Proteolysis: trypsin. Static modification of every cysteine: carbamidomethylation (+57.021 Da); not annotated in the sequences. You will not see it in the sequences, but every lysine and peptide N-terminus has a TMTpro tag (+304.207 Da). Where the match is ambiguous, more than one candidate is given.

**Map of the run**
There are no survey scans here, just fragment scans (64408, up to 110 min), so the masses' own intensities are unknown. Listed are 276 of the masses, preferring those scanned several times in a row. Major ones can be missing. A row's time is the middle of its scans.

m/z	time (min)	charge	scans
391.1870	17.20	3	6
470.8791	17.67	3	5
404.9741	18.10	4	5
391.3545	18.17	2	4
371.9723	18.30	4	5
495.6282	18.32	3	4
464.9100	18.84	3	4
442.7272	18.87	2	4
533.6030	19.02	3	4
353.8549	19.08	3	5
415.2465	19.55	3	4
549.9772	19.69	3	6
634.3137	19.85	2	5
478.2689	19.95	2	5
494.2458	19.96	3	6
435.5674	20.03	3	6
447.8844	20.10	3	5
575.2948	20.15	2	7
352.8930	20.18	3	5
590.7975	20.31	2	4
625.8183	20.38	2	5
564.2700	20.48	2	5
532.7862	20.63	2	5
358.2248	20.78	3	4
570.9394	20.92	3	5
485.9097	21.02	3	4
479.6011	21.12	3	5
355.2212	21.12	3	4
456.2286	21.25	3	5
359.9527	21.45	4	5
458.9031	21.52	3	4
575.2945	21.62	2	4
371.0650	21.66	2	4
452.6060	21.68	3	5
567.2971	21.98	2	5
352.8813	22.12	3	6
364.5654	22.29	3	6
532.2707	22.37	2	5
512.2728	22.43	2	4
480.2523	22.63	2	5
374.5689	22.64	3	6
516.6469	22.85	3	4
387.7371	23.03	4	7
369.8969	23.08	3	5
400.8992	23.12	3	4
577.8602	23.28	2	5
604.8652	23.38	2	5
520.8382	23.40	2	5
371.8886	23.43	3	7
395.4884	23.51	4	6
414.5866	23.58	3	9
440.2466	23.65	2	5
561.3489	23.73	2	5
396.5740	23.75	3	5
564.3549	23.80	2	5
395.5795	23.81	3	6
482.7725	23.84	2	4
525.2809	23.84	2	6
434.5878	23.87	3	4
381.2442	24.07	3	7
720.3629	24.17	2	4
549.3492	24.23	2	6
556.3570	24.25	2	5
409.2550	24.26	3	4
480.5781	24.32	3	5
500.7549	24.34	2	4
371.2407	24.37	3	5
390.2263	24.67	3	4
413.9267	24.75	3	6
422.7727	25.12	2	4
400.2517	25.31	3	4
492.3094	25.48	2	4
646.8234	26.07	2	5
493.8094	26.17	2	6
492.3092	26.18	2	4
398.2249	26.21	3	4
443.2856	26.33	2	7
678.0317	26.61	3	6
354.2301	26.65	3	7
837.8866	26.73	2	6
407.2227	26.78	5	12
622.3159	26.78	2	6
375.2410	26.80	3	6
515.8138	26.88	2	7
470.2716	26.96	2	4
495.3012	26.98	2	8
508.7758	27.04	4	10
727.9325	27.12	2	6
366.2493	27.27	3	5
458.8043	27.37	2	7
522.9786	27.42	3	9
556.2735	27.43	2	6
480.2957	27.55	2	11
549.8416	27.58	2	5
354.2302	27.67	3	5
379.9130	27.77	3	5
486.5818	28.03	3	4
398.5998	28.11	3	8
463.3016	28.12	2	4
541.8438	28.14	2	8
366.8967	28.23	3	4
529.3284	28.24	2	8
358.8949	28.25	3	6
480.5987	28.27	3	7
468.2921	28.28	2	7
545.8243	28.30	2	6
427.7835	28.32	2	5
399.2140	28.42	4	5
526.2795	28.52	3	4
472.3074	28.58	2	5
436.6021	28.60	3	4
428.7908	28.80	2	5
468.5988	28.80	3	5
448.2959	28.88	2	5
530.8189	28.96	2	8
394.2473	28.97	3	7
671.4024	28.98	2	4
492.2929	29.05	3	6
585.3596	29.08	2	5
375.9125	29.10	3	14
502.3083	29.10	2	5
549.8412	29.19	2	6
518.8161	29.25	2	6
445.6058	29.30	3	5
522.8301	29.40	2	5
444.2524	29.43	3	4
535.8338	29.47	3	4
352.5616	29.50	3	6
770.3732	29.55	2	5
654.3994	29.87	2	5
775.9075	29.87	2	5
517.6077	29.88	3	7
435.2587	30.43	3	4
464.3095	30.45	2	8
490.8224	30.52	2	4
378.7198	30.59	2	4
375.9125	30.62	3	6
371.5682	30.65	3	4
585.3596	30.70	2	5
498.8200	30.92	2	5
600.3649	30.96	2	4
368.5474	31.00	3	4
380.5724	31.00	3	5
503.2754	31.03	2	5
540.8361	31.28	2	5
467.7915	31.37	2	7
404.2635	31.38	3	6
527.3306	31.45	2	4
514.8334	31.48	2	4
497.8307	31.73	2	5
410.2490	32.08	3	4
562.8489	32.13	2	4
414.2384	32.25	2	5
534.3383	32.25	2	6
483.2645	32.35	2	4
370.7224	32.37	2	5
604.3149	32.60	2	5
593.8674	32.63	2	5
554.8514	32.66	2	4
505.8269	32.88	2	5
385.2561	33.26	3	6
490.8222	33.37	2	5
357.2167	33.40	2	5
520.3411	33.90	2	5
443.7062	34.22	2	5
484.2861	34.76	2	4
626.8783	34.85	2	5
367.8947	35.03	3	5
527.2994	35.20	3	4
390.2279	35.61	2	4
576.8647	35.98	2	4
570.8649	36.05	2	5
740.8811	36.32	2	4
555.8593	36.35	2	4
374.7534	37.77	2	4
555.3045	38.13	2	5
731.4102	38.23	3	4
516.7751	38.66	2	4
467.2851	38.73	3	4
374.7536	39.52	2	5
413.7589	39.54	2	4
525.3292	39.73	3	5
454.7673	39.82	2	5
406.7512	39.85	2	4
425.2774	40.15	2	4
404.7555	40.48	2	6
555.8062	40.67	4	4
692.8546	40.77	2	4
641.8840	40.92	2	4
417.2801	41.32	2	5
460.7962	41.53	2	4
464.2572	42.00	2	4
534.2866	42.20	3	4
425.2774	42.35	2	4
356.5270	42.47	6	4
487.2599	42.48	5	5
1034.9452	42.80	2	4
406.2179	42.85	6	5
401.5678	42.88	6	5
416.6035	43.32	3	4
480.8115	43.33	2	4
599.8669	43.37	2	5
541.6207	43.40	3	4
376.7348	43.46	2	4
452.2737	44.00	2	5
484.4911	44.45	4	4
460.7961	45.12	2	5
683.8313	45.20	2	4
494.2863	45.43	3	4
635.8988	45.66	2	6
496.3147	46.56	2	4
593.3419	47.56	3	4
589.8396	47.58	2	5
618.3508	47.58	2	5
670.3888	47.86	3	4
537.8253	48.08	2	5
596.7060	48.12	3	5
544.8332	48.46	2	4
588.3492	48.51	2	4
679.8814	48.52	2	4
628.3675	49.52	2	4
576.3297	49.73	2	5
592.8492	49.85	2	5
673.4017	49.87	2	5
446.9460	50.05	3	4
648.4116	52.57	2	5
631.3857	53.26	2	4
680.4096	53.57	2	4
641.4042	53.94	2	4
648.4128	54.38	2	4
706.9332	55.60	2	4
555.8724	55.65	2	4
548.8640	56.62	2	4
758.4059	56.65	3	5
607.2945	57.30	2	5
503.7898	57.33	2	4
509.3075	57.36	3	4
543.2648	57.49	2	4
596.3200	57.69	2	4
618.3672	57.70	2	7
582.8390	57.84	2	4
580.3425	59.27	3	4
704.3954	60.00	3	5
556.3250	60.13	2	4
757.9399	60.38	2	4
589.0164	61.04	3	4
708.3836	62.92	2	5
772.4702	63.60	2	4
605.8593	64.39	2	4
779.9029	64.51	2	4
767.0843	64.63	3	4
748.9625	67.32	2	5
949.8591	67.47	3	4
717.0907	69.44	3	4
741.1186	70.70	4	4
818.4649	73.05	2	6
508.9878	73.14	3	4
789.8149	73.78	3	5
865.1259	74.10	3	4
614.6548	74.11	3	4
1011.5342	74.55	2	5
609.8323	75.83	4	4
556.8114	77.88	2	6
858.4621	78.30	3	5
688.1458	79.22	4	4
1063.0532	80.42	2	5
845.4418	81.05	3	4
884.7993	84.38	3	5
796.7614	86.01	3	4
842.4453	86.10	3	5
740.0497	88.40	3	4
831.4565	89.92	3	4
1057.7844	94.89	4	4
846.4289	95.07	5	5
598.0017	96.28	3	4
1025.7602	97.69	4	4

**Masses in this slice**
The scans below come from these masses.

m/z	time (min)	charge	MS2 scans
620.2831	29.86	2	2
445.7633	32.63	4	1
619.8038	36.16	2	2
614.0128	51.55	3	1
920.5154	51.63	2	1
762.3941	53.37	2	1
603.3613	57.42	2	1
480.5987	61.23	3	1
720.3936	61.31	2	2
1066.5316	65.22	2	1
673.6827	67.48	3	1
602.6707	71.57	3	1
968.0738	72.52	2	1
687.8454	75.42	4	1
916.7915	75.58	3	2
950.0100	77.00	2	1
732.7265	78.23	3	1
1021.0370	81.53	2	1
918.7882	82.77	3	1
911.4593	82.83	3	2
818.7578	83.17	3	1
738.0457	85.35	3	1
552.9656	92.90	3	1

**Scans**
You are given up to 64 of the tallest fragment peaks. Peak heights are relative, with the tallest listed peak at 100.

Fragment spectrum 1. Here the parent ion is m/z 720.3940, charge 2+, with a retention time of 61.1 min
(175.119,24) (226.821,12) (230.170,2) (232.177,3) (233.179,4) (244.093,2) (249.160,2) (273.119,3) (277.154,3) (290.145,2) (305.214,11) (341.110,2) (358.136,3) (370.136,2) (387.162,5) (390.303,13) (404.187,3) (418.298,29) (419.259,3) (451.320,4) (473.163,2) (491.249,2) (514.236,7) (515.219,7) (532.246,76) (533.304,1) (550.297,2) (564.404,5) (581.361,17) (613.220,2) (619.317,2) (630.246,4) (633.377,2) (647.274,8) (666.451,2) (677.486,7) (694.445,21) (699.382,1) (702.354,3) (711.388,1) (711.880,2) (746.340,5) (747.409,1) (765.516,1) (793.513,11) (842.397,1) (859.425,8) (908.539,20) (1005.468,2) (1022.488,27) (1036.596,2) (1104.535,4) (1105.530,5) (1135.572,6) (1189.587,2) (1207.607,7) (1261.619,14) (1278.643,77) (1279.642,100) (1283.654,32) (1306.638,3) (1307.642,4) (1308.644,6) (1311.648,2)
Peptide: IYLVDQNDR 99%
Assigned peaks:
| m/z | ion |
|---|---|
| 175.119 | y1 |
| 244.093 | internal DQ |
| 249.160 | internal YL-CO |
| 273.119 | y2-NH3 |
| 277.154 | internal YL |
| 290.145 | y2 |
| 305.214 | intact tag |
| 358.136 | internal DQN |
| 387.162 | y3-NH3 |
| 390.303 | a1 |
| 404.187 | y3 |
| 418.298 | b1 |
| 473.163 | internal DQND |
| 491.249 | internal YLVD |
| 514.236 | y4-H2O |
| 515.219 | y4-NH3 |
| 532.246 | y4 |
| 581.361 | b2 |
| 630.246 | y5-NH3 |
| 647.274 | y5 |
| 666.451 | a3 |
| 694.445 | b3 |
| 711.388 | p-H2O^2 |
| 711.880 | p-NH3^2 |
| 746.340 | y6 |
| 765.516 | a4 |
| 793.513 | b4 |
| 842.397 | y7-NH3 |
| 859.425 | y7 |
| 908.539 | b5 |
| 1005.468 | y8-NH3 |
| 1022.488 | y8 |
| 1036.596 | b6 |

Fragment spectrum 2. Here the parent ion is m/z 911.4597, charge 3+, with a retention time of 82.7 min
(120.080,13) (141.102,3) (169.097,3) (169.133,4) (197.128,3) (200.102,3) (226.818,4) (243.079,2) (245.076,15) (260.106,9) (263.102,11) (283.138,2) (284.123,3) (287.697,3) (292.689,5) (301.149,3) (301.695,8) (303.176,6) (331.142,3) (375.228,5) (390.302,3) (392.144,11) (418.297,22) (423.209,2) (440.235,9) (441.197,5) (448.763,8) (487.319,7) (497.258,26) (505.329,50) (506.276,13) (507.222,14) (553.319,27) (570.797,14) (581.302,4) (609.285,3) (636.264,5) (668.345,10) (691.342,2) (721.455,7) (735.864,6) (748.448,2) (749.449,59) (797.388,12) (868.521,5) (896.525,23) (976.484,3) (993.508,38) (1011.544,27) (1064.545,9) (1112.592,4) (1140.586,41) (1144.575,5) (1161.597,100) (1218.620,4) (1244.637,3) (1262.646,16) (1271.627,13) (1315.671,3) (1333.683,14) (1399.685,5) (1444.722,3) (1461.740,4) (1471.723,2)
Peptide: LSPFFDEMQATPAPVEDIHGAR 99%
Assigned peaks:
| m/z | ion |
|---|---|
| 120.080 | imm. F |
| 141.102 | internal PA-CO |
| 169.097 | internal PA |
| 169.133 | internal PV-CO |
| 197.128 | internal PV |
| 200.102 | internal QA |
| 245.076 | internal DE |
| 260.106 | internal MQ |
| 263.102 | internal FD |
| 283.138 | internal QAT-H2O |
| 301.149 | internal QAT |
| 303.176 | y3 |
| 331.142 | internal MQA |
| 390.302 | a1 |
| 392.144 | internal FDE |
| 418.297 | b1 |
| 423.209 | y4-NH3 |
| 440.235 | y4 |
| 441.197 | internal PVED |
| 487.319 | b2-H2O |
| 497.258 | y9^2 |
| 505.329 | b2 |
| 507.222 | internal PFFD |
| 553.319 | y5 |
| 581.302 | y11^2 |
| 609.285 | internal PAPVED |
| 636.264 | internal PFFDE |
| 668.345 | y6 |
| 691.342 | internal PVEDIH |
| 721.455 | a4 |
| 749.449 | b4 |
| 797.388 | y7 |
| 868.521 | a5 |
| 896.525 | b5 |
| 976.484 | y9-NH3 |
| 993.508 | y9 |
| 1011.544 | b6 |
| 1064.545 | y10 |
| 1112.592 | a7 |
| 1140.586 | b7 |
| 1144.575 | y11-NH3 |
| 1161.597 | y11 |
| 1244.637 | y12-H2O |
| 1262.646 | y12 |
| 1271.627 | b8 |
| 1315.671 | y13-H2O |
| 1333.683 | y13 |
| 1399.685 | b9 |
| 1444.722 | y14-NH3 |
| 1461.740 | y14 |

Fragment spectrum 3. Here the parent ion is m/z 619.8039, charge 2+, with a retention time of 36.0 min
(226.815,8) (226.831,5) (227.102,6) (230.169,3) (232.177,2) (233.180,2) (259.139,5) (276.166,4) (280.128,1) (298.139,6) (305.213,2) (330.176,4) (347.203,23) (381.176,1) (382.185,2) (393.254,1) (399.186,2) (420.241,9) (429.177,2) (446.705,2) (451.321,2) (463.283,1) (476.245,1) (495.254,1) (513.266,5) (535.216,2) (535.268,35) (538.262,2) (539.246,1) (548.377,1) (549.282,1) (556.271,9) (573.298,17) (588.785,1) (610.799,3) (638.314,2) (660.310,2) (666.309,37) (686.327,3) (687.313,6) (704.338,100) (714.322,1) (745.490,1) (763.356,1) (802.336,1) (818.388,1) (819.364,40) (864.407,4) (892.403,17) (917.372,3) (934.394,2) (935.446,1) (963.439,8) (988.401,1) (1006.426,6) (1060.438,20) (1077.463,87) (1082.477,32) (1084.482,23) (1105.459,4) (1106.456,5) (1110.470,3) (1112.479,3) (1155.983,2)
Peptide: DDMPEATR 99%
Assigned peaks:
| m/z | ion |
|---|---|
| 227.102 | internal PE |
| 259.139 | y2-NH3 |
| 276.166 | y2 |
| 280.128 | internal PEA-H2O |
| 298.139 | internal PEA |
| 305.213 | intact tag |
| 330.176 | y3-NH3 |
| 347.203 | y3 |
| 399.186 | internal PEAT |
| 420.241 | b1 |
| 429.177 | internal MPEA |
| 476.245 | y4 |
| 535.268 | b2 |
| 556.271 | y5-NH3 |
| 573.298 | y5 |
| 610.799 | p-H2O^2 |
| 638.314 | a3 |
| 666.309 | b3 |
| 686.327 | y6-H2O |
| 687.313 | y6-NH3 |
| 704.338 | y6 |
| 763.356 | b4 |
| 802.336 | y7-NH3 |
| 819.364 | y7 |
| 864.407 | a5 |
| 892.403 | b5 |
| 935.446 | a6 |
| 963.439 | b6 |

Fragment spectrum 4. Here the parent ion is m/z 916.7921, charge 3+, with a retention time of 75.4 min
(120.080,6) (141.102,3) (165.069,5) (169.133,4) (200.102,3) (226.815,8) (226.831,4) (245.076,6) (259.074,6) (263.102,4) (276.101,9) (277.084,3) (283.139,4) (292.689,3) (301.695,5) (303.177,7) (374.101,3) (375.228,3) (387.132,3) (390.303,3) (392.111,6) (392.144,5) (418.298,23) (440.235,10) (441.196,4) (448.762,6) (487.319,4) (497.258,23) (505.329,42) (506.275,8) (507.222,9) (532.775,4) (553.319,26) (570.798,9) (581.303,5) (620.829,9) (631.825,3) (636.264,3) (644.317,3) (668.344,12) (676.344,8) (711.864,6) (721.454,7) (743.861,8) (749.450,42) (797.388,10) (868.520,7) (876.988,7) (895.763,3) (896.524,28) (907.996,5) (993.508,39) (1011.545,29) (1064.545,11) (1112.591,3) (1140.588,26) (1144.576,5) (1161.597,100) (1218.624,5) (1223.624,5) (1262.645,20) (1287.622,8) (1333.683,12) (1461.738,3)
Compared with scan 2, this peptide measures about 16.00 Da heavier. Shared peaks include that scan's y9, y9^2, y10, y11, y11^2, y12, y13 and y14. Moved by the same mass: that scan's b8 to 1287.622.
Peptide: LSPFFDEM[Oxidation]QATPAPVEDIHGAR 99%
Assigned peaks:
| m/z | ion |
|---|---|
| 120.080 | imm. F |
| 200.102 | internal QA |
| 245.076 | internal DE |
| 259.074 | internal EM[Oxidation]-H2O |
| 263.102 | internal FD |
| 276.101 | internal M[Oxidation]Q |
| 277.084 | internal EM[Oxidation] |
| 303.177 | y3 |
| 374.101 | internal DEM[Oxidation]-H2O |
| 390.303 | a1 |
| 392.111 | internal DEM[Oxidation] |
| 392.144 | internal FDE |
| 418.298 | b1 |
| 440.235 | y4 |
| 441.196 | internal PVED |
| 487.319 | b2-H2O |
| 497.258 | y9^2 |
| 505.329 | b2 |
| 507.222 | internal PFFD |
| 532.775 | y10^2 |
| 553.319 | y5 |
| 581.303 | y11^2 |
| 631.825 | y12^2 |
| 636.264 | internal PFFDE |
| 668.344 | y6 |
| 721.454 | a4 |
| 749.450 | b4 |
| 797.388 | y7 |
| 868.520 | a5 |
| 896.524 | b5 |
| 993.508 | y9 |
| 1011.545 | b6 |
| 1064.545 | y10 |
| 1112.591 | a7 |
| 1140.588 | b7 |
| 1144.576 | y11-NH3 |
| 1161.597 | y11 |
| 1223.624 | b8-CH4SO |
| 1262.645 | y12 |
| 1287.622 | b8 |
| 1333.683 | y13 |
| 1461.738 | y14 |

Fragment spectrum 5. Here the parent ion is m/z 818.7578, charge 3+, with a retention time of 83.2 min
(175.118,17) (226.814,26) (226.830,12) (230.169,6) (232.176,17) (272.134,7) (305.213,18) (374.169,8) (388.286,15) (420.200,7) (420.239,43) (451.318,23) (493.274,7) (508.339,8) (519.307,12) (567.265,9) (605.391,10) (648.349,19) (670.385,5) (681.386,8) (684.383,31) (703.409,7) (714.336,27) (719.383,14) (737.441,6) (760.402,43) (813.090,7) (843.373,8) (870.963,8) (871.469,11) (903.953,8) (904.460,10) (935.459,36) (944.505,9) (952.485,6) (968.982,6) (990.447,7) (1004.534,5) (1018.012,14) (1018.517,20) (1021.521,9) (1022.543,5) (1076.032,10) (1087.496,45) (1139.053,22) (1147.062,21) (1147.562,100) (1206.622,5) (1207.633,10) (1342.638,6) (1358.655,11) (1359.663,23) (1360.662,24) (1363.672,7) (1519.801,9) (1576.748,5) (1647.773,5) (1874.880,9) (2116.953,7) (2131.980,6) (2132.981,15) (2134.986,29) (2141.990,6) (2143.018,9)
Peptide: DVEATDKPFEFFMNR 99%
Assigned peaks:
| m/z | ion |
|---|---|
| 175.118 | y1 |
| 272.134 | y2-NH3 |
| 305.213 | intact tag |
| 374.169 | internal PFE |
| 420.200 | y3 |
| 420.239 | b1 |
| 519.307 | b2 |
| 567.265 | y4 |
| 648.349 | b3 |
| 684.383 | b7^2 |
| 714.336 | y5 |
| 719.383 | b4 |
| 760.402 | y9^2 |
| 843.373 | y6 |
| 870.963 | b10^2 |
| 871.469 | b10^2 iso1 |
| 903.953 | y12^2 |
| 904.460 | y12^2 iso1 |
| 935.459 | b6 |
| 944.505 | b11^2 |
| 990.447 | y7 |
| 1018.012 | y14^2 |
| 1018.517 | y14^2 iso1 |
| 1087.496 | y8 |
| 1519.801 | y9 |

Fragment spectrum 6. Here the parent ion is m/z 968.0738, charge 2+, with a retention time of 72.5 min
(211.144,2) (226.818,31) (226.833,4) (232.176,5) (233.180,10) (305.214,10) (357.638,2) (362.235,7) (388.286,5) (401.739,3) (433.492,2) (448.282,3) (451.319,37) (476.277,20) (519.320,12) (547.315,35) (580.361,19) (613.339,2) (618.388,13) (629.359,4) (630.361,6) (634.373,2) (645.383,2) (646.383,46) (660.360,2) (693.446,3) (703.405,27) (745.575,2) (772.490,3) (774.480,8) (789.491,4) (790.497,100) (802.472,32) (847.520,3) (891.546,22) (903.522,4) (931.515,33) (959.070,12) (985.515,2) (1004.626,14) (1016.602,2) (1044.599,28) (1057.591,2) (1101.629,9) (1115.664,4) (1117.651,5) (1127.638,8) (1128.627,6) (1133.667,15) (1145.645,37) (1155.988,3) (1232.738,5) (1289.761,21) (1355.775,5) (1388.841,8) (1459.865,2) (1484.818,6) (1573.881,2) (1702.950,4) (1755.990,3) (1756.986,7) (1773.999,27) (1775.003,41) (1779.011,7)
Peptide: GNAVGVELTPLEK 99%
Assigned peaks:
| m/z | ion |
|---|---|
| 211.144 | internal PL |
| 305.214 | intact tag |
| 362.235 | b1 |
| 448.282 | a2 |
| 451.319 | y1 |
| 476.277 | b2 |
| 519.320 | a3 |
| 547.315 | b3 |
| 580.361 | y2 |
| 618.388 | a4 |
| 629.359 | b4-NH3 |
| 645.383 | y9^2 |
| 646.383 | b4 |
| 693.446 | y3 |
| 703.405 | b5 |
| 772.490 | y4-H2O |
| 774.480 | a6 |
| 790.497 | y4 |
| 802.472 | b6 |
| 891.546 | y5 |
| 903.522 | a7 |
| 931.515 | b7 |
| 959.070 | p-H2O^2 |
| 1004.626 | y6 |
| 1016.602 | a8 |
| 1044.599 | b8 |
| 1115.664 | y7-H2O |
| 1117.651 | a9 |
| 1127.638 | b9-H2O |
| 1128.627 | b9-NH3 |
| 1133.667 | y7 |
| 1145.645 | b9 |
| 1232.738 | y8 |
| 1289.761 | y9 |
| 1355.775 | b11 |
| 1388.841 | y10 |
| 1459.865 | y11 |
| 1484.818 | b12 |

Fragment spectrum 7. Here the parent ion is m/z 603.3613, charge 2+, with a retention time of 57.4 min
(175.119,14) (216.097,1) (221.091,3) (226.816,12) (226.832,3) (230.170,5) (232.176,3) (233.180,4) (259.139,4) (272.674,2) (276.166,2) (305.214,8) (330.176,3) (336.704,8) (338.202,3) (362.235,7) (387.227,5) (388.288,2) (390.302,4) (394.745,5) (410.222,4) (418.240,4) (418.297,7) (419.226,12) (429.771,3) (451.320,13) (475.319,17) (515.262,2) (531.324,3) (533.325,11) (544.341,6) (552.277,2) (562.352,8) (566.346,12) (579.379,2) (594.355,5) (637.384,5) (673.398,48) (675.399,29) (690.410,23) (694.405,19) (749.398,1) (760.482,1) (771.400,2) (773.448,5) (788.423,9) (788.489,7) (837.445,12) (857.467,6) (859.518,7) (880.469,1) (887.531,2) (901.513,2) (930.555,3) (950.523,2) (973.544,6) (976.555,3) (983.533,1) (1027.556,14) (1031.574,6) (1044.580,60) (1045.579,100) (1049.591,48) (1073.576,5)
Peptide: IDAAIAATR 99%
Assigned peaks:
| m/z | ion |
|---|---|
| 175.119 | y1 |
| 259.139 | y2-NH3 |
| 276.166 | y2 |
| 305.214 | intact tag |
| 330.176 | y3-NH3 |
| 390.302 | a1 |
| 418.240 | y4 |
| 418.297 | b1 |
| 531.324 | y5 |
| 533.325 | b2 |
| 594.355 | p-H2O^2 |
| 673.398 | y7 |
| 675.399 | b4 |
| 760.482 | a5 |
| 771.400 | y8-NH3 |
| 788.423 | y8 |
| 788.489 | b5 |
| 859.518 | b6 |
| 930.555 | b7 |
Probably co-isolated: GISQM[Oxidation]IYGADK (3+, m/z 603.00): y1 451.320, b2 475.319, b3 562.352, y2 566.346, y3 637.384, b4 690.410, y4 694.405, b5 837.445, y5 857.467, b6 950.523

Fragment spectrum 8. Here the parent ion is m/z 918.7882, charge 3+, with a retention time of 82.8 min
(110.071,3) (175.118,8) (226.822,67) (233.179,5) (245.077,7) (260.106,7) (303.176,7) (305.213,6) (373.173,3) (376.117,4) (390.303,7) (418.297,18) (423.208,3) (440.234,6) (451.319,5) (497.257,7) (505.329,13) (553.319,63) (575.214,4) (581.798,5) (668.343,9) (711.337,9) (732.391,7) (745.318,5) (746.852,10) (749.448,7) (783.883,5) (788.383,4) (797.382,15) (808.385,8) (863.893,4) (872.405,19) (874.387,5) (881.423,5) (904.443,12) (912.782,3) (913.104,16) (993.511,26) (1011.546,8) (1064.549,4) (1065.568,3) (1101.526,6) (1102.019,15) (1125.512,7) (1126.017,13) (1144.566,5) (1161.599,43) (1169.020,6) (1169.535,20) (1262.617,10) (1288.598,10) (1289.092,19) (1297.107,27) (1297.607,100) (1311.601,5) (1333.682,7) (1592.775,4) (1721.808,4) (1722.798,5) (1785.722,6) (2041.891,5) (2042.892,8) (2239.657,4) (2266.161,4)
Relative to scan 2, the neutral mass is about 21.99 Da heavier. The peaks in common include scan 2's y5, y6, y7, y9, y9^2, y10, y11 and y13.
Peptide: LSPFFDEMQATPAPVEDIHGAR and a sodium ion in place of a proton (+21.982 Da), position not fixed by the fragments 90%
Assigned peaks:
| m/z | ion |
|---|---|
| 110.071 | imm. H |
| 175.118 | y1 |
| 245.077 | internal ED |
| 260.106 | internal MQ |
| 303.176 | y3 |
| 305.213 | intact tag |
| 390.303 | a1 |
| 418.297 | b1 |
| 423.208 | y4-NH3 |
| 440.234 | y4 |
| 497.257 | y9^2 |
| 505.329 | b2 |
| 553.319 | y5 |
| 668.343 | y6 |
| 749.448 | b4 |
| 788.383 | y15-NH3^2 |
| 797.382 | y7 |
| 863.893 | y16-NH3^2 |
| 872.405 | y16^2 |
| 912.782 | p-H2O^3 |
| 913.104 | p-NH3^3 |
| 993.511 | y9 |
| 1011.546 | b6 |
| 1064.549 | y10 |
| 1125.512 | y20^2 |
| 1126.017 | y20^2 iso1 |
| 1144.566 | b7-H2O |
| 1161.599 | y11 |
| 1169.020 | y21^2 |
| 1333.682 | y13 |
| 1592.775 | y15 |

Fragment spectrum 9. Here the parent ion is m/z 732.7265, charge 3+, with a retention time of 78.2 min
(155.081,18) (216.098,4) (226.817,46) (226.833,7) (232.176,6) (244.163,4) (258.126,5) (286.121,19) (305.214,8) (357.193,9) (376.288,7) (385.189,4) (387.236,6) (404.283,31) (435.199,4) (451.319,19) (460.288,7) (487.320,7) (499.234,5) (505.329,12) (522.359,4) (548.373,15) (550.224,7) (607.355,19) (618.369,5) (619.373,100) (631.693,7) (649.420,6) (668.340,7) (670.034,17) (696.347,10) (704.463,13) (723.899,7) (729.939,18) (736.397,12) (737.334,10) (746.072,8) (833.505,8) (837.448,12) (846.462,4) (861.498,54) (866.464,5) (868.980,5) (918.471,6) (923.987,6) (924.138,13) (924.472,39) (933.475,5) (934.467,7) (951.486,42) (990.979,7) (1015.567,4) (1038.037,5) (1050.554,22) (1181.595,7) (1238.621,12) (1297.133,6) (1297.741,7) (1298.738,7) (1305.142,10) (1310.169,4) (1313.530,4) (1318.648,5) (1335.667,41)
Peptide: VTNIEPGMVNTEFSVVR 99%
Assigned peaks:
| m/z | ion |
|---|---|
| 155.081 | internal PG |
| 216.098 | internal TN |
| 286.121 | internal PGM |
| 305.214 | intact tag |
| 376.288 | a1 |
| 385.189 | internal PGMV |
| 404.283 | b1 |
| 460.288 | y4 |
| 487.320 | b2-H2O |
| 499.234 | internal PGMVN |
| 505.329 | b2 |
| 607.355 | y5 |
| 619.373 | b3 |
| 668.340 | y12^2 |
| 736.397 | y6 |
| 833.505 | a5 |
| 837.448 | y7 |
| 861.498 | b5 |
| 933.475 | y8-H2O |
| 934.467 | y8-NH3 |
| 951.486 | y8 |
| 1015.567 | b7 |
| 1050.554 | y9 |
| 1181.595 | y10 |
| 1238.621 | y11 |
| 1318.648 | y12-NH3 |
| 1335.667 | y12 |

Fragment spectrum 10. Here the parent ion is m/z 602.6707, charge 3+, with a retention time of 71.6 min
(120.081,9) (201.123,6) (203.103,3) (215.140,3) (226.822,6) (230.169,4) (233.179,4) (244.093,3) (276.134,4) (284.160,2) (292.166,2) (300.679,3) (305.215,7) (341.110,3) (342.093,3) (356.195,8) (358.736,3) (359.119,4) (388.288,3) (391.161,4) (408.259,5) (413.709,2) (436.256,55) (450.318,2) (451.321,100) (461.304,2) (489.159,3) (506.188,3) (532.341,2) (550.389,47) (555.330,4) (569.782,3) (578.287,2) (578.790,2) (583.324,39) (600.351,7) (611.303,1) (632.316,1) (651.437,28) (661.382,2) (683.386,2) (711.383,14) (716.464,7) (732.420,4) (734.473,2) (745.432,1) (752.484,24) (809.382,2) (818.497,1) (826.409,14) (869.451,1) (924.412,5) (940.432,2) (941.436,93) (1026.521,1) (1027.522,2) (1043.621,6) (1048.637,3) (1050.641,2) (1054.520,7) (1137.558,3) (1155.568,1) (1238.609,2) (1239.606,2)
Peptide: MFQDDITTVK 99%
Assigned peaks:
| m/z | ion |
|---|---|
| 120.081 | imm. F |
| 201.123 | internal TV |
| 203.103 | internal TT |
| 215.140 | internal IT |
| 244.093 | internal QD |
| 276.134 | internal FQ |
| 305.215 | intact tag |
| 359.119 | internal QDD |
| 391.161 | internal FQD |
| 408.259 | a1 |
| 436.256 | b1 |
| 451.321 | y1 |
| 506.188 | internal FQDD |
| 550.389 | y2 |
| 555.330 | a2 |
| 583.324 | b2 |
| 651.437 | y3 |
| 683.386 | a3 |
| 711.383 | b3 |
| 734.473 | y4-H2O |
| 752.484 | y4 |
| 809.382 | b4-NH3 |
| 826.409 | b4 |
| 924.412 | b5-NH3 |
| 941.436 | b5 |
| 1026.521 | a6 |
| 1054.520 | b6 |
| 1137.558 | b7-H2O |
| 1155.568 | b7 |
| 1238.609 | b8-H2O |
| 1239.606 | b8-H2O iso1 |

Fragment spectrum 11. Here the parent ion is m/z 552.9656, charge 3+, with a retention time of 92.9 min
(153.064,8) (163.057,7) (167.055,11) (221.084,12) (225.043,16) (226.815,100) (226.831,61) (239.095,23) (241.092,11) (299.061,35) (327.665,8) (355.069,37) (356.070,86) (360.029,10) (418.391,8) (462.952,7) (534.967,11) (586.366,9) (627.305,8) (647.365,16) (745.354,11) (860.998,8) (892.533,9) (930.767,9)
Peptide: no reliable match

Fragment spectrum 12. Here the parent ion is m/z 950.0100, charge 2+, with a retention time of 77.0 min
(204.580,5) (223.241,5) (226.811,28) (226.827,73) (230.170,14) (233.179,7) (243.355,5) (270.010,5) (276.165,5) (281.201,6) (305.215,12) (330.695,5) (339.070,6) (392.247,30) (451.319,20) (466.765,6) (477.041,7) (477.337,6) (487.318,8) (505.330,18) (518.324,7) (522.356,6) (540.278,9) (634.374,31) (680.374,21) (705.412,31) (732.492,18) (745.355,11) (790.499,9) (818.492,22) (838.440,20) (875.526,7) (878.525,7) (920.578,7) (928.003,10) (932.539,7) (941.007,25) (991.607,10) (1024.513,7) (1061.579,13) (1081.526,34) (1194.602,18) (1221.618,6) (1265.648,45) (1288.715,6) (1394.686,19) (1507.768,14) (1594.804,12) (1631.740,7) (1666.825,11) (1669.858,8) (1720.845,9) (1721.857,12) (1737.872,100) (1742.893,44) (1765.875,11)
Peptide: SLEALGGELNAYTTR 99%
Assigned peaks:
| m/z | ion |
|---|---|
| 276.165 | y2 |
| 305.215 | intact tag |
| 392.247 | b1 |
| 477.337 | a2 |
| 487.318 | b2-H2O |
| 505.330 | b2 |
| 540.278 | y4 |
| 634.374 | b3 |
| 705.412 | b4 |
| 790.499 | a5 |
| 818.492 | b5 |
| 838.440 | y7 |
| 875.526 | b6 |
| 932.539 | b7 |
| 941.007 | p-H2O^2 |
| 1024.513 | y9 |
| 1061.579 | b8 |
| 1081.526 | y10 |
| 1194.602 | y11 |
| 1265.648 | y12 |
| 1288.715 | b10 |
| 1394.686 | y13 |
| 1507.768 | y14 |

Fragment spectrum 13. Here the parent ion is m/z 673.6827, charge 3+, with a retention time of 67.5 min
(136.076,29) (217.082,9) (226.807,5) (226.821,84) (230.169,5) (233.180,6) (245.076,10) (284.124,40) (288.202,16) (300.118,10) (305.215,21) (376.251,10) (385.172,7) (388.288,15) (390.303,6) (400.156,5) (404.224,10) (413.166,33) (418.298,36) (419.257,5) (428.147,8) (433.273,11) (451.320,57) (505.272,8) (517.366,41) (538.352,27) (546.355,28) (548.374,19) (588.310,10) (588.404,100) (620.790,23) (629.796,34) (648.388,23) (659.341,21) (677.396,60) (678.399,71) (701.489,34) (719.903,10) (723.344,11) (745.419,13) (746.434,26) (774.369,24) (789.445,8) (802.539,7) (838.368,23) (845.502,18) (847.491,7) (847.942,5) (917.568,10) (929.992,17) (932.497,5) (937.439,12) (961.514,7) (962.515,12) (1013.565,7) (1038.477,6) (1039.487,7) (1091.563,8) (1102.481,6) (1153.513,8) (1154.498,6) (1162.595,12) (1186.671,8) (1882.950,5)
Peptide: IVAITDTYDAM[Oxidation]TTQR 99%
Assigned peaks:
| m/z | ion |
|---|---|
| 136.076 | imm. Y |
| 305.215 | intact tag |
| 390.303 | a1 |
| 404.224 | y3 |
| 418.298 | b1 |
| 505.272 | y4 |
| 517.366 | b2 |
| 588.310 | y5-CH4SO |
| 588.404 | b3 |
| 701.489 | b4 |
| 723.344 | y6 |
| 774.369 | y7-CH4SO |
| 802.539 | b5 |
| 838.368 | y7 |
| 917.568 | b6 |
| 937.439 | y8-CH4SO |
| 1038.477 | y9-CH4SO |
| 1039.487 | y9-CH4SO iso1 |
| 1102.481 | y9 |
| 1153.513 | y10-CH4SO |

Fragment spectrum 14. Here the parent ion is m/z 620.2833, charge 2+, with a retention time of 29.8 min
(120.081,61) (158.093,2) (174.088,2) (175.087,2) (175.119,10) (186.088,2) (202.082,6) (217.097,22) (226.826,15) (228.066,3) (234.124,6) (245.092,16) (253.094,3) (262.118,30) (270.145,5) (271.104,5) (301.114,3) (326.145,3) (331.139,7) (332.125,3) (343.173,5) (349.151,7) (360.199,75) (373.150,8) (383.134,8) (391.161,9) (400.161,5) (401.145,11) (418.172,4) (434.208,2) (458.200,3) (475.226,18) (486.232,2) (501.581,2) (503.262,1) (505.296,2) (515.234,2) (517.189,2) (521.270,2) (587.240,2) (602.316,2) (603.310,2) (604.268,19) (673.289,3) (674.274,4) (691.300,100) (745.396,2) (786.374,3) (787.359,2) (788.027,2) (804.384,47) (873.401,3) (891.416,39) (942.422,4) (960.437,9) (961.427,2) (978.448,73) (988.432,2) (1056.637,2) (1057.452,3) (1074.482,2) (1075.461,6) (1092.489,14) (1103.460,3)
Peptide: unidentified

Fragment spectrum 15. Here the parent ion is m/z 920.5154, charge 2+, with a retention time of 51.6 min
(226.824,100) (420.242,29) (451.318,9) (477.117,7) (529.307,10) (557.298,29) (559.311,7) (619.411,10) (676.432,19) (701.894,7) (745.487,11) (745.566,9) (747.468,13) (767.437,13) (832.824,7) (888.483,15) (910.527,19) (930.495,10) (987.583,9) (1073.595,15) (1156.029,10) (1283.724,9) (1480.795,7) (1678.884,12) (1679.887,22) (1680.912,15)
Peptide: DHPIYYAGPAK 99%
Assigned peaks:
| m/z | ion |
|---|---|
| 420.242 | b1 |
| 451.318 | y1 |
| 529.307 | a2 |
| 557.298 | b2 |
| 619.411 | y3 |
| 676.432 | y4 |
| 747.468 | y5 |
| 767.437 | b4 |
| 910.527 | y6 |
| 930.495 | b5 |
| 1073.595 | y7 |
| 1283.724 | y9 |

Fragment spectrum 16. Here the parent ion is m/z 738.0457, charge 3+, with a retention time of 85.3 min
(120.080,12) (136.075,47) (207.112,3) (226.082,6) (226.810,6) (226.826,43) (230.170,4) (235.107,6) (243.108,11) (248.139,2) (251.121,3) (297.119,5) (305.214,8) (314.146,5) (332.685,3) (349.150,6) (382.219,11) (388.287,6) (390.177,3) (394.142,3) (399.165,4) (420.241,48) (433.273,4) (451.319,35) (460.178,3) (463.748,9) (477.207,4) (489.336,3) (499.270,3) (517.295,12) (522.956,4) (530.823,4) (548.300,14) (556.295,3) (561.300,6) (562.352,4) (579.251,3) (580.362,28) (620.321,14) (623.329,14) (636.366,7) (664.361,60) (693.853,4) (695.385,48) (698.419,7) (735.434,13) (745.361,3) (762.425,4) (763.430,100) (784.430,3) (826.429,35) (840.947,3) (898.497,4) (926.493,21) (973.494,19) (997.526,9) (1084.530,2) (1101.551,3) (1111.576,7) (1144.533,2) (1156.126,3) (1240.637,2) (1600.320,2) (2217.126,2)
Peptide: DPFVYANQFMDEK 99%
Assigned peaks:
| m/z | ion |
|---|---|
| 120.080 | imm. F |
| 136.075 | imm. Y |
| 207.112 | internal YA-CO |
| 235.107 | internal YA |
| 243.108 | internal NQ |
| 305.214 | intact tag |
| 314.146 | internal ANQ |
| 349.150 | internal YAN |
| 390.177 | internal NQF |
| 394.142 | internal FMD |
| 420.241 | b1 |
| 451.319 | y1 |
| 477.207 | internal YANQ |
| 517.295 | b2 |
| 562.352 | y2-H2O |
| 580.362 | y2 |
| 636.366 | a3 |
| 664.361 | b3 |
| 695.385 | y3 |
| 735.434 | a4 |
| 763.430 | b4 |
| 826.429 | y4 |
| 898.497 | a5 |
| 926.493 | b5 |
| 973.494 | y5 |
| 997.526 | b6 |
| 1084.530 | y6-NH3 |
| 1101.551 | y6 |
| 1111.576 | b7 |

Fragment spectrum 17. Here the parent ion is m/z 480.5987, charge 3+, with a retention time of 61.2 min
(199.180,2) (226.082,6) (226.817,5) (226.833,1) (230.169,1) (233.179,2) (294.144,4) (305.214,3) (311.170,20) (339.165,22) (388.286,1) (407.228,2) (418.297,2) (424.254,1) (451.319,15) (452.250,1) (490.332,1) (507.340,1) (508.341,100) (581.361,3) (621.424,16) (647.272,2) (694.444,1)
Same neutral mass as scan 1, at another charge and at about the same time. Recurring here: that scan's b1, b2, b3 and y5.
Peptide: IYLVDQNDR 90%
Assigned peaks:
| m/z | ion |
|---|---|
| 305.214 | intact tag |
| 418.297 | b1 |
| 581.361 | b2 |
| 647.272 | y5 |
| 694.444 | b3 |

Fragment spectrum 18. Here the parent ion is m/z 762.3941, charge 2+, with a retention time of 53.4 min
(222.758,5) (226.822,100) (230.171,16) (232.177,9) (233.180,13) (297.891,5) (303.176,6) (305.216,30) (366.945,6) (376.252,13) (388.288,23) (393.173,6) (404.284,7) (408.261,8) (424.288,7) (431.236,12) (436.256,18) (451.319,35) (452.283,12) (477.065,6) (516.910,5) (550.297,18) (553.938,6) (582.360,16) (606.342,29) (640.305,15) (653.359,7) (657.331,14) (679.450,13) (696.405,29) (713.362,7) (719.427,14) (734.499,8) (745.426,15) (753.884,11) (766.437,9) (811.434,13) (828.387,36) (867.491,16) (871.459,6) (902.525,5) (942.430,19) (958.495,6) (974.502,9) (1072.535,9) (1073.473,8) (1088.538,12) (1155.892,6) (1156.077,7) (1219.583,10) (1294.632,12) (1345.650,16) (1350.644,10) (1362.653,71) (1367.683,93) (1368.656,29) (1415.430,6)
Peptide: MNYDNMK 99%
Assigned peaks:
| m/z | ion |
|---|---|
| 305.216 | intact tag |
| 408.261 | a1 |
| 436.256 | b1 |
| 451.319 | y1 |
| 550.297 | b2 |
| 582.360 | y2 |
| 696.405 | y3 |
| 713.362 | b3 |
| 753.884 | p-NH3^2 |
| 811.434 | y4 |
| 828.387 | b4 |
| 942.430 | b5 |
| 974.502 | y5 |
| 1073.473 | b6 |
| 1088.538 | y6 |
Probably co-isolated: FNSLTPEQQR (2+, m/z 762.41): y2 303.176, y3 431.236, b3 653.359, y5 657.331, b4 766.437, b5 867.491, y7 871.459, y8 958.495, y9 1072.535

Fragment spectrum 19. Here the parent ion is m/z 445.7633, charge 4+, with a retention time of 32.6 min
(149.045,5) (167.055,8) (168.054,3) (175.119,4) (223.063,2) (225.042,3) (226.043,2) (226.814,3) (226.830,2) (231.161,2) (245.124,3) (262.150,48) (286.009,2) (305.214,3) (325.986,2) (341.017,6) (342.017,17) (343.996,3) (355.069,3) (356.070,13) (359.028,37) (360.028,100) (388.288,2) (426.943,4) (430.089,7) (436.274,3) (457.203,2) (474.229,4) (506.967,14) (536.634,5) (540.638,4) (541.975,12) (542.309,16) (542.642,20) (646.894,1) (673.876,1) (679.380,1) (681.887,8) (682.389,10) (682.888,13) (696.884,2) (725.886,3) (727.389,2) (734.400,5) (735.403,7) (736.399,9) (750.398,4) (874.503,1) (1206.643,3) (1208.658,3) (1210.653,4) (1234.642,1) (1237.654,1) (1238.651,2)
Peptide: RLEGNKPDSR 85%
Assigned peaks:
| m/z | ion |
|---|---|
| 175.119 | y1 |
| 231.161 | b1^2 |
| 245.124 | y2-NH3 |
| 262.150 | y2 |
| 305.214 | intact tag |
| 436.274 | b6^3 |
| 457.203 | y4-NH3 |
| 474.229 | y4 |
| 506.967 | b8^3 |
| 874.503 | b5 |
| 1206.643 | y8 |

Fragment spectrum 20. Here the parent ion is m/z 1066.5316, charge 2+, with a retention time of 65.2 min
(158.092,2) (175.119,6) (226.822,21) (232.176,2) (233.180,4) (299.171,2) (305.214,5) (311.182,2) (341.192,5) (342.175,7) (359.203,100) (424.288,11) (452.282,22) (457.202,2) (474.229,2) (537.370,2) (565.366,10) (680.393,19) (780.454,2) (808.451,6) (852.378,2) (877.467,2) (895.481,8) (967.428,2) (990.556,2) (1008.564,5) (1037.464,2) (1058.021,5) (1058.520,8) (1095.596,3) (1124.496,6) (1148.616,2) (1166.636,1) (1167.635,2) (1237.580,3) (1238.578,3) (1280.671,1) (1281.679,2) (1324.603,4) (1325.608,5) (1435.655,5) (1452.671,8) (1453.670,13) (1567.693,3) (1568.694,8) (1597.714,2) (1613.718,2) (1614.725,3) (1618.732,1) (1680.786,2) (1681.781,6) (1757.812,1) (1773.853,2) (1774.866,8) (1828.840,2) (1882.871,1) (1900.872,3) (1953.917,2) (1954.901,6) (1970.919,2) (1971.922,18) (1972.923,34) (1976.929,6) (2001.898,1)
Peptide: FIDQSISANTNYDPSR 99%
Assigned peaks:
| m/z | ion |
|---|---|
| 158.092 | y1-NH3 |
| 175.119 | y1 |
| 305.214 | intact tag |
| 341.192 | y3-H2O |
| 342.175 | y3-NH3 |
| 359.203 | y3 |
| 424.288 | a1 |
| 452.282 | b1 |
| 457.202 | y4-NH3 |
| 474.229 | y4 |
| 537.370 | a2 |
| 565.366 | b2 |
| 680.393 | b3 |
| 780.454 | a4 |
| 808.451 | b4 |
| 852.378 | y7 |
| 877.467 | b5-H2O |
| 895.481 | b5 |
| 990.556 | b6-H2O |
| 1008.564 | b6 |
| 1037.464 | y9 |
| 1058.021 | p-NH3^2 |
| 1058.520 | p-NH3^2 iso1 |
| 1095.596 | b7 |
| 1124.496 | y10 |
| 1148.616 | b8-H2O |
| 1166.636 | b8 |
| 1167.635 | b8 iso1 |
| 1237.580 | y11 |
| 1238.578 | y11 iso1 |
| 1280.671 | b9 |
| 1281.679 | b9 iso1 |
| 1324.603 | y12 |
| 1325.608 | y12 iso1 |
| 1435.655 | y13-NH3 |
| 1452.671 | y13 |
| 1453.670 | y13 iso1 |
| 1567.693 | y14 |
| 1680.786 | y15 |
| 1773.853 | b13 |

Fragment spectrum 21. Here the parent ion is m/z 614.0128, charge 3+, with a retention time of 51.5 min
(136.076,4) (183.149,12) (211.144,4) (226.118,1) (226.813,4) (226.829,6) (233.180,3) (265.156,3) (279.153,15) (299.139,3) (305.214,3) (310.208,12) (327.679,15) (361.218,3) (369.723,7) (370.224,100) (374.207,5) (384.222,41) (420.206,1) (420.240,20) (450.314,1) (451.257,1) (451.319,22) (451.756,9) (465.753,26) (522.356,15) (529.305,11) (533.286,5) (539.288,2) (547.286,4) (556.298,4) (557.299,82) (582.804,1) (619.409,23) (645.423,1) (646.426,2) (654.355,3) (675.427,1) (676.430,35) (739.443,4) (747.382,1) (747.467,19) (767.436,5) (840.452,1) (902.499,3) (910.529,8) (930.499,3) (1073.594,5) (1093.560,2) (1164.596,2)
Same neutral mass as scan 15, at another charge and at about the same time. Shared peaks include that scan's b4, b5, y1, y3, y4, y5, y6 and y7.
Peptide: DHPIYYAGPAK 99%
Assigned peaks:
| m/z | ion |
|---|---|
| 136.076 | imm. Y |
| 183.149 | internal PI-CO |
| 211.144 | internal PI |
| 226.118 | internal AGP |
| 279.153 | b2^2 |
| 305.214 | intact tag |
| 310.208 | y3^2 |
| 327.679 | b3^2 |
| 374.207 | internal PIY |
| 384.222 | b4^2 |
| 420.240 | b1 |
| 451.319 | y1 |
| 465.753 | b5^2 |
| 522.356 | y2 |
| 529.305 | a2 |
| 539.288 | b2-H2O |
| 547.286 | b6^2 |
| 557.299 | b2 |
| 582.804 | b7^2 |
| 619.409 | y3 |
| 654.355 | b3 |
| 676.430 | y4 |
| 739.443 | a4 |
| 747.467 | y5 |
| 767.436 | b4 |
| 902.499 | a5 |
| 910.529 | y6 |
| 930.499 | b5 |
| 1073.594 | y7 |
| 1093.560 | b6 |
| 1164.596 | b7 |

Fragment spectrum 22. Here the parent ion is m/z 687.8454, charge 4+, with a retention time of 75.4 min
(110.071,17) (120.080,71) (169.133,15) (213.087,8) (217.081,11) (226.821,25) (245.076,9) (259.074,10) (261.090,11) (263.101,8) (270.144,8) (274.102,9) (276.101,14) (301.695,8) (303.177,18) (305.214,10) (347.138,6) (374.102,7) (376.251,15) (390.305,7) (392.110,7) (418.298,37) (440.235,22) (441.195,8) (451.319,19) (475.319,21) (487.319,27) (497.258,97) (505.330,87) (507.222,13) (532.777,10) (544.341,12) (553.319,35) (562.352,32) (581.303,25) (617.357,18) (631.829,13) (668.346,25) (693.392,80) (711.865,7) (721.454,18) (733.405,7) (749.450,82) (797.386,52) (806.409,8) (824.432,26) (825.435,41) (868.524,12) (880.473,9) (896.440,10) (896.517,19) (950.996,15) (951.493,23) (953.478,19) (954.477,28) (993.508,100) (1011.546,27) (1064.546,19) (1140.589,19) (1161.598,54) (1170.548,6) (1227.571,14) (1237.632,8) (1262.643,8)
Same neutral mass as scan 4, in a different charge state and at about the same time. Recurring here: that scan's y9, y9^2, y10, y10^2, y11, y11^2, y12 and y12^2.
Peptide: LSPFFDEM[Oxidation]QATPAPVEDIHGAR 99%
Assigned peaks:
| m/z | ion |
|---|---|
| 110.071 | imm. H |
| 120.080 | imm. F |
| 217.081 | internal DE-CO |
| 245.076 | internal DE |
| 263.101 | internal FD |
| 270.144 | internal ATP |
| 276.101 | internal M[Oxidation]Q |
| 303.177 | y3 |
| 305.214 | intact tag |
| 347.138 | internal M[Oxidation]QA |
| 374.102 | internal DEM[Oxidation]-H2O |
| 390.305 | a1 |
| 392.110 | internal DEM[Oxidation] |
| 418.298 | b1 |
| 440.235 | y4 |
| 441.195 | internal PVED |
| 487.319 | b2-H2O |
| 497.258 | y9^2 |
| 505.330 | b2 |
| 507.222 | internal PFFD |
| 532.777 | y10^2 |
| 553.319 | y5 |
| 581.303 | y11^2 |
| 631.829 | y12^2 |
| 668.346 | y6 |
| 721.454 | a4 |
| 749.450 | b4 |
| 797.386 | y7 |
| 868.524 | a5 |
| 896.517 | b5 |
| 993.508 | y9 |
| 1011.546 | b6 |
| 1064.546 | y10 |
| 1140.589 | b7 |
| 1161.598 | y11 |
| 1262.643 | y12 |

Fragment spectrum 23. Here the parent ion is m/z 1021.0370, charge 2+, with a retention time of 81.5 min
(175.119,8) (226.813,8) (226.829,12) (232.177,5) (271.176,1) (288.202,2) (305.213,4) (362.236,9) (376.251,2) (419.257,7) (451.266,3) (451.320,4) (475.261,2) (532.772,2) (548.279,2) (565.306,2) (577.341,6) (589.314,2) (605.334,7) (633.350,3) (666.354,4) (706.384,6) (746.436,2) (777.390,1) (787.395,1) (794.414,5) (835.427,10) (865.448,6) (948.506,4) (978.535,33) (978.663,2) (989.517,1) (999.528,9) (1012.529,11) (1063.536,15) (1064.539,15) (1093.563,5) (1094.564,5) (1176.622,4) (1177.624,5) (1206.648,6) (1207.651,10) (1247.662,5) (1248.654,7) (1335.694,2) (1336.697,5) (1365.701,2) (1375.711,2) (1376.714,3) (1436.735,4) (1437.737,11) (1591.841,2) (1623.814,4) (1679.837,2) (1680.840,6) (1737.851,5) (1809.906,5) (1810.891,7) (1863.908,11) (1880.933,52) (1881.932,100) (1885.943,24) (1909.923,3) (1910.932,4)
Peptide: GGWTELDLAQTNYLR 99%
Assigned peaks:
| m/z | ion |
|---|---|
| 175.119 | y1 |
| 271.176 | y2-NH3 |
| 288.202 | y2 |
| 305.213 | intact tag |
| 362.236 | b1 |
| 419.257 | b2 |
| 451.266 | y3 |
| 548.279 | y4-NH3 |
| 565.306 | y4 |
| 577.341 | a3 |
| 605.334 | b3 |
| 666.354 | y5 |
| 706.384 | b4 |
| 777.390 | y6-NH3 |
| 794.414 | y6 |
| 835.427 | b5 |
| 865.448 | y7 |
| 948.506 | b6 |
| 978.535 | y8 |
| 1012.529 | p-NH3^2 |
| 1063.536 | b7 |
| 1064.539 | b7 iso1 |
| 1093.563 | y9 |
| 1094.564 | y9 iso1 |
| 1176.622 | b8 |
| 1177.624 | b8 iso1 |
| 1206.648 | y10 |
| 1247.662 | b9 |
| 1335.694 | y11 |
| 1375.711 | b10 |
| 1376.714 | b10 iso1 |
| 1436.735 | y12 |
| 1679.837 | y14 |

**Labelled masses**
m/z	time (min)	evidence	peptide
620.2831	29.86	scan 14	unassigned
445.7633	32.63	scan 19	RLEGNKPDSR
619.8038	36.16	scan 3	DDMPEATR
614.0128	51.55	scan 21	DHPIYYAGPAK
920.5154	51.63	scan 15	DHPIYYAGPAK
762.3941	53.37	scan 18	MNYDNMK
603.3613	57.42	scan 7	IDAAIAATR
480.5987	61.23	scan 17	IYLVDQNDR
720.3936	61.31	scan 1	IYLVDQNDR
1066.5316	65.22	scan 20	FIDQSISANTNYDPSR
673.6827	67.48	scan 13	IVAITDTYDAM[Oxidation]TTQR
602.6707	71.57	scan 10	MFQDDITTVK
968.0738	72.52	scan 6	GNAVGVELTPLEK
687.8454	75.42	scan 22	LSPFFDEM[Oxidation]QATPAPVEDIHGAR
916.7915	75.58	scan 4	LSPFFDEM[Oxidation]QATPAPVEDIHGAR
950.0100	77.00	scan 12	SLEALGGELNAYTTR
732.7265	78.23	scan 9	VTNIEPGMVNTEFSVVR
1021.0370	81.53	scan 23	GGWTELDLAQTNYLR
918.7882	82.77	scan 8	LSPFFDEMQATPAPVEDIHGAR + a sodium ion in place of a proton (+21.982 Da) (site open)
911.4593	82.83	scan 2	LSPFFDEMQATPAPVEDIHGAR
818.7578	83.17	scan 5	DVEATDKPFEFFMNR
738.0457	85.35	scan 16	DPFVYANQFMDEK
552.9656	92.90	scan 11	unassigned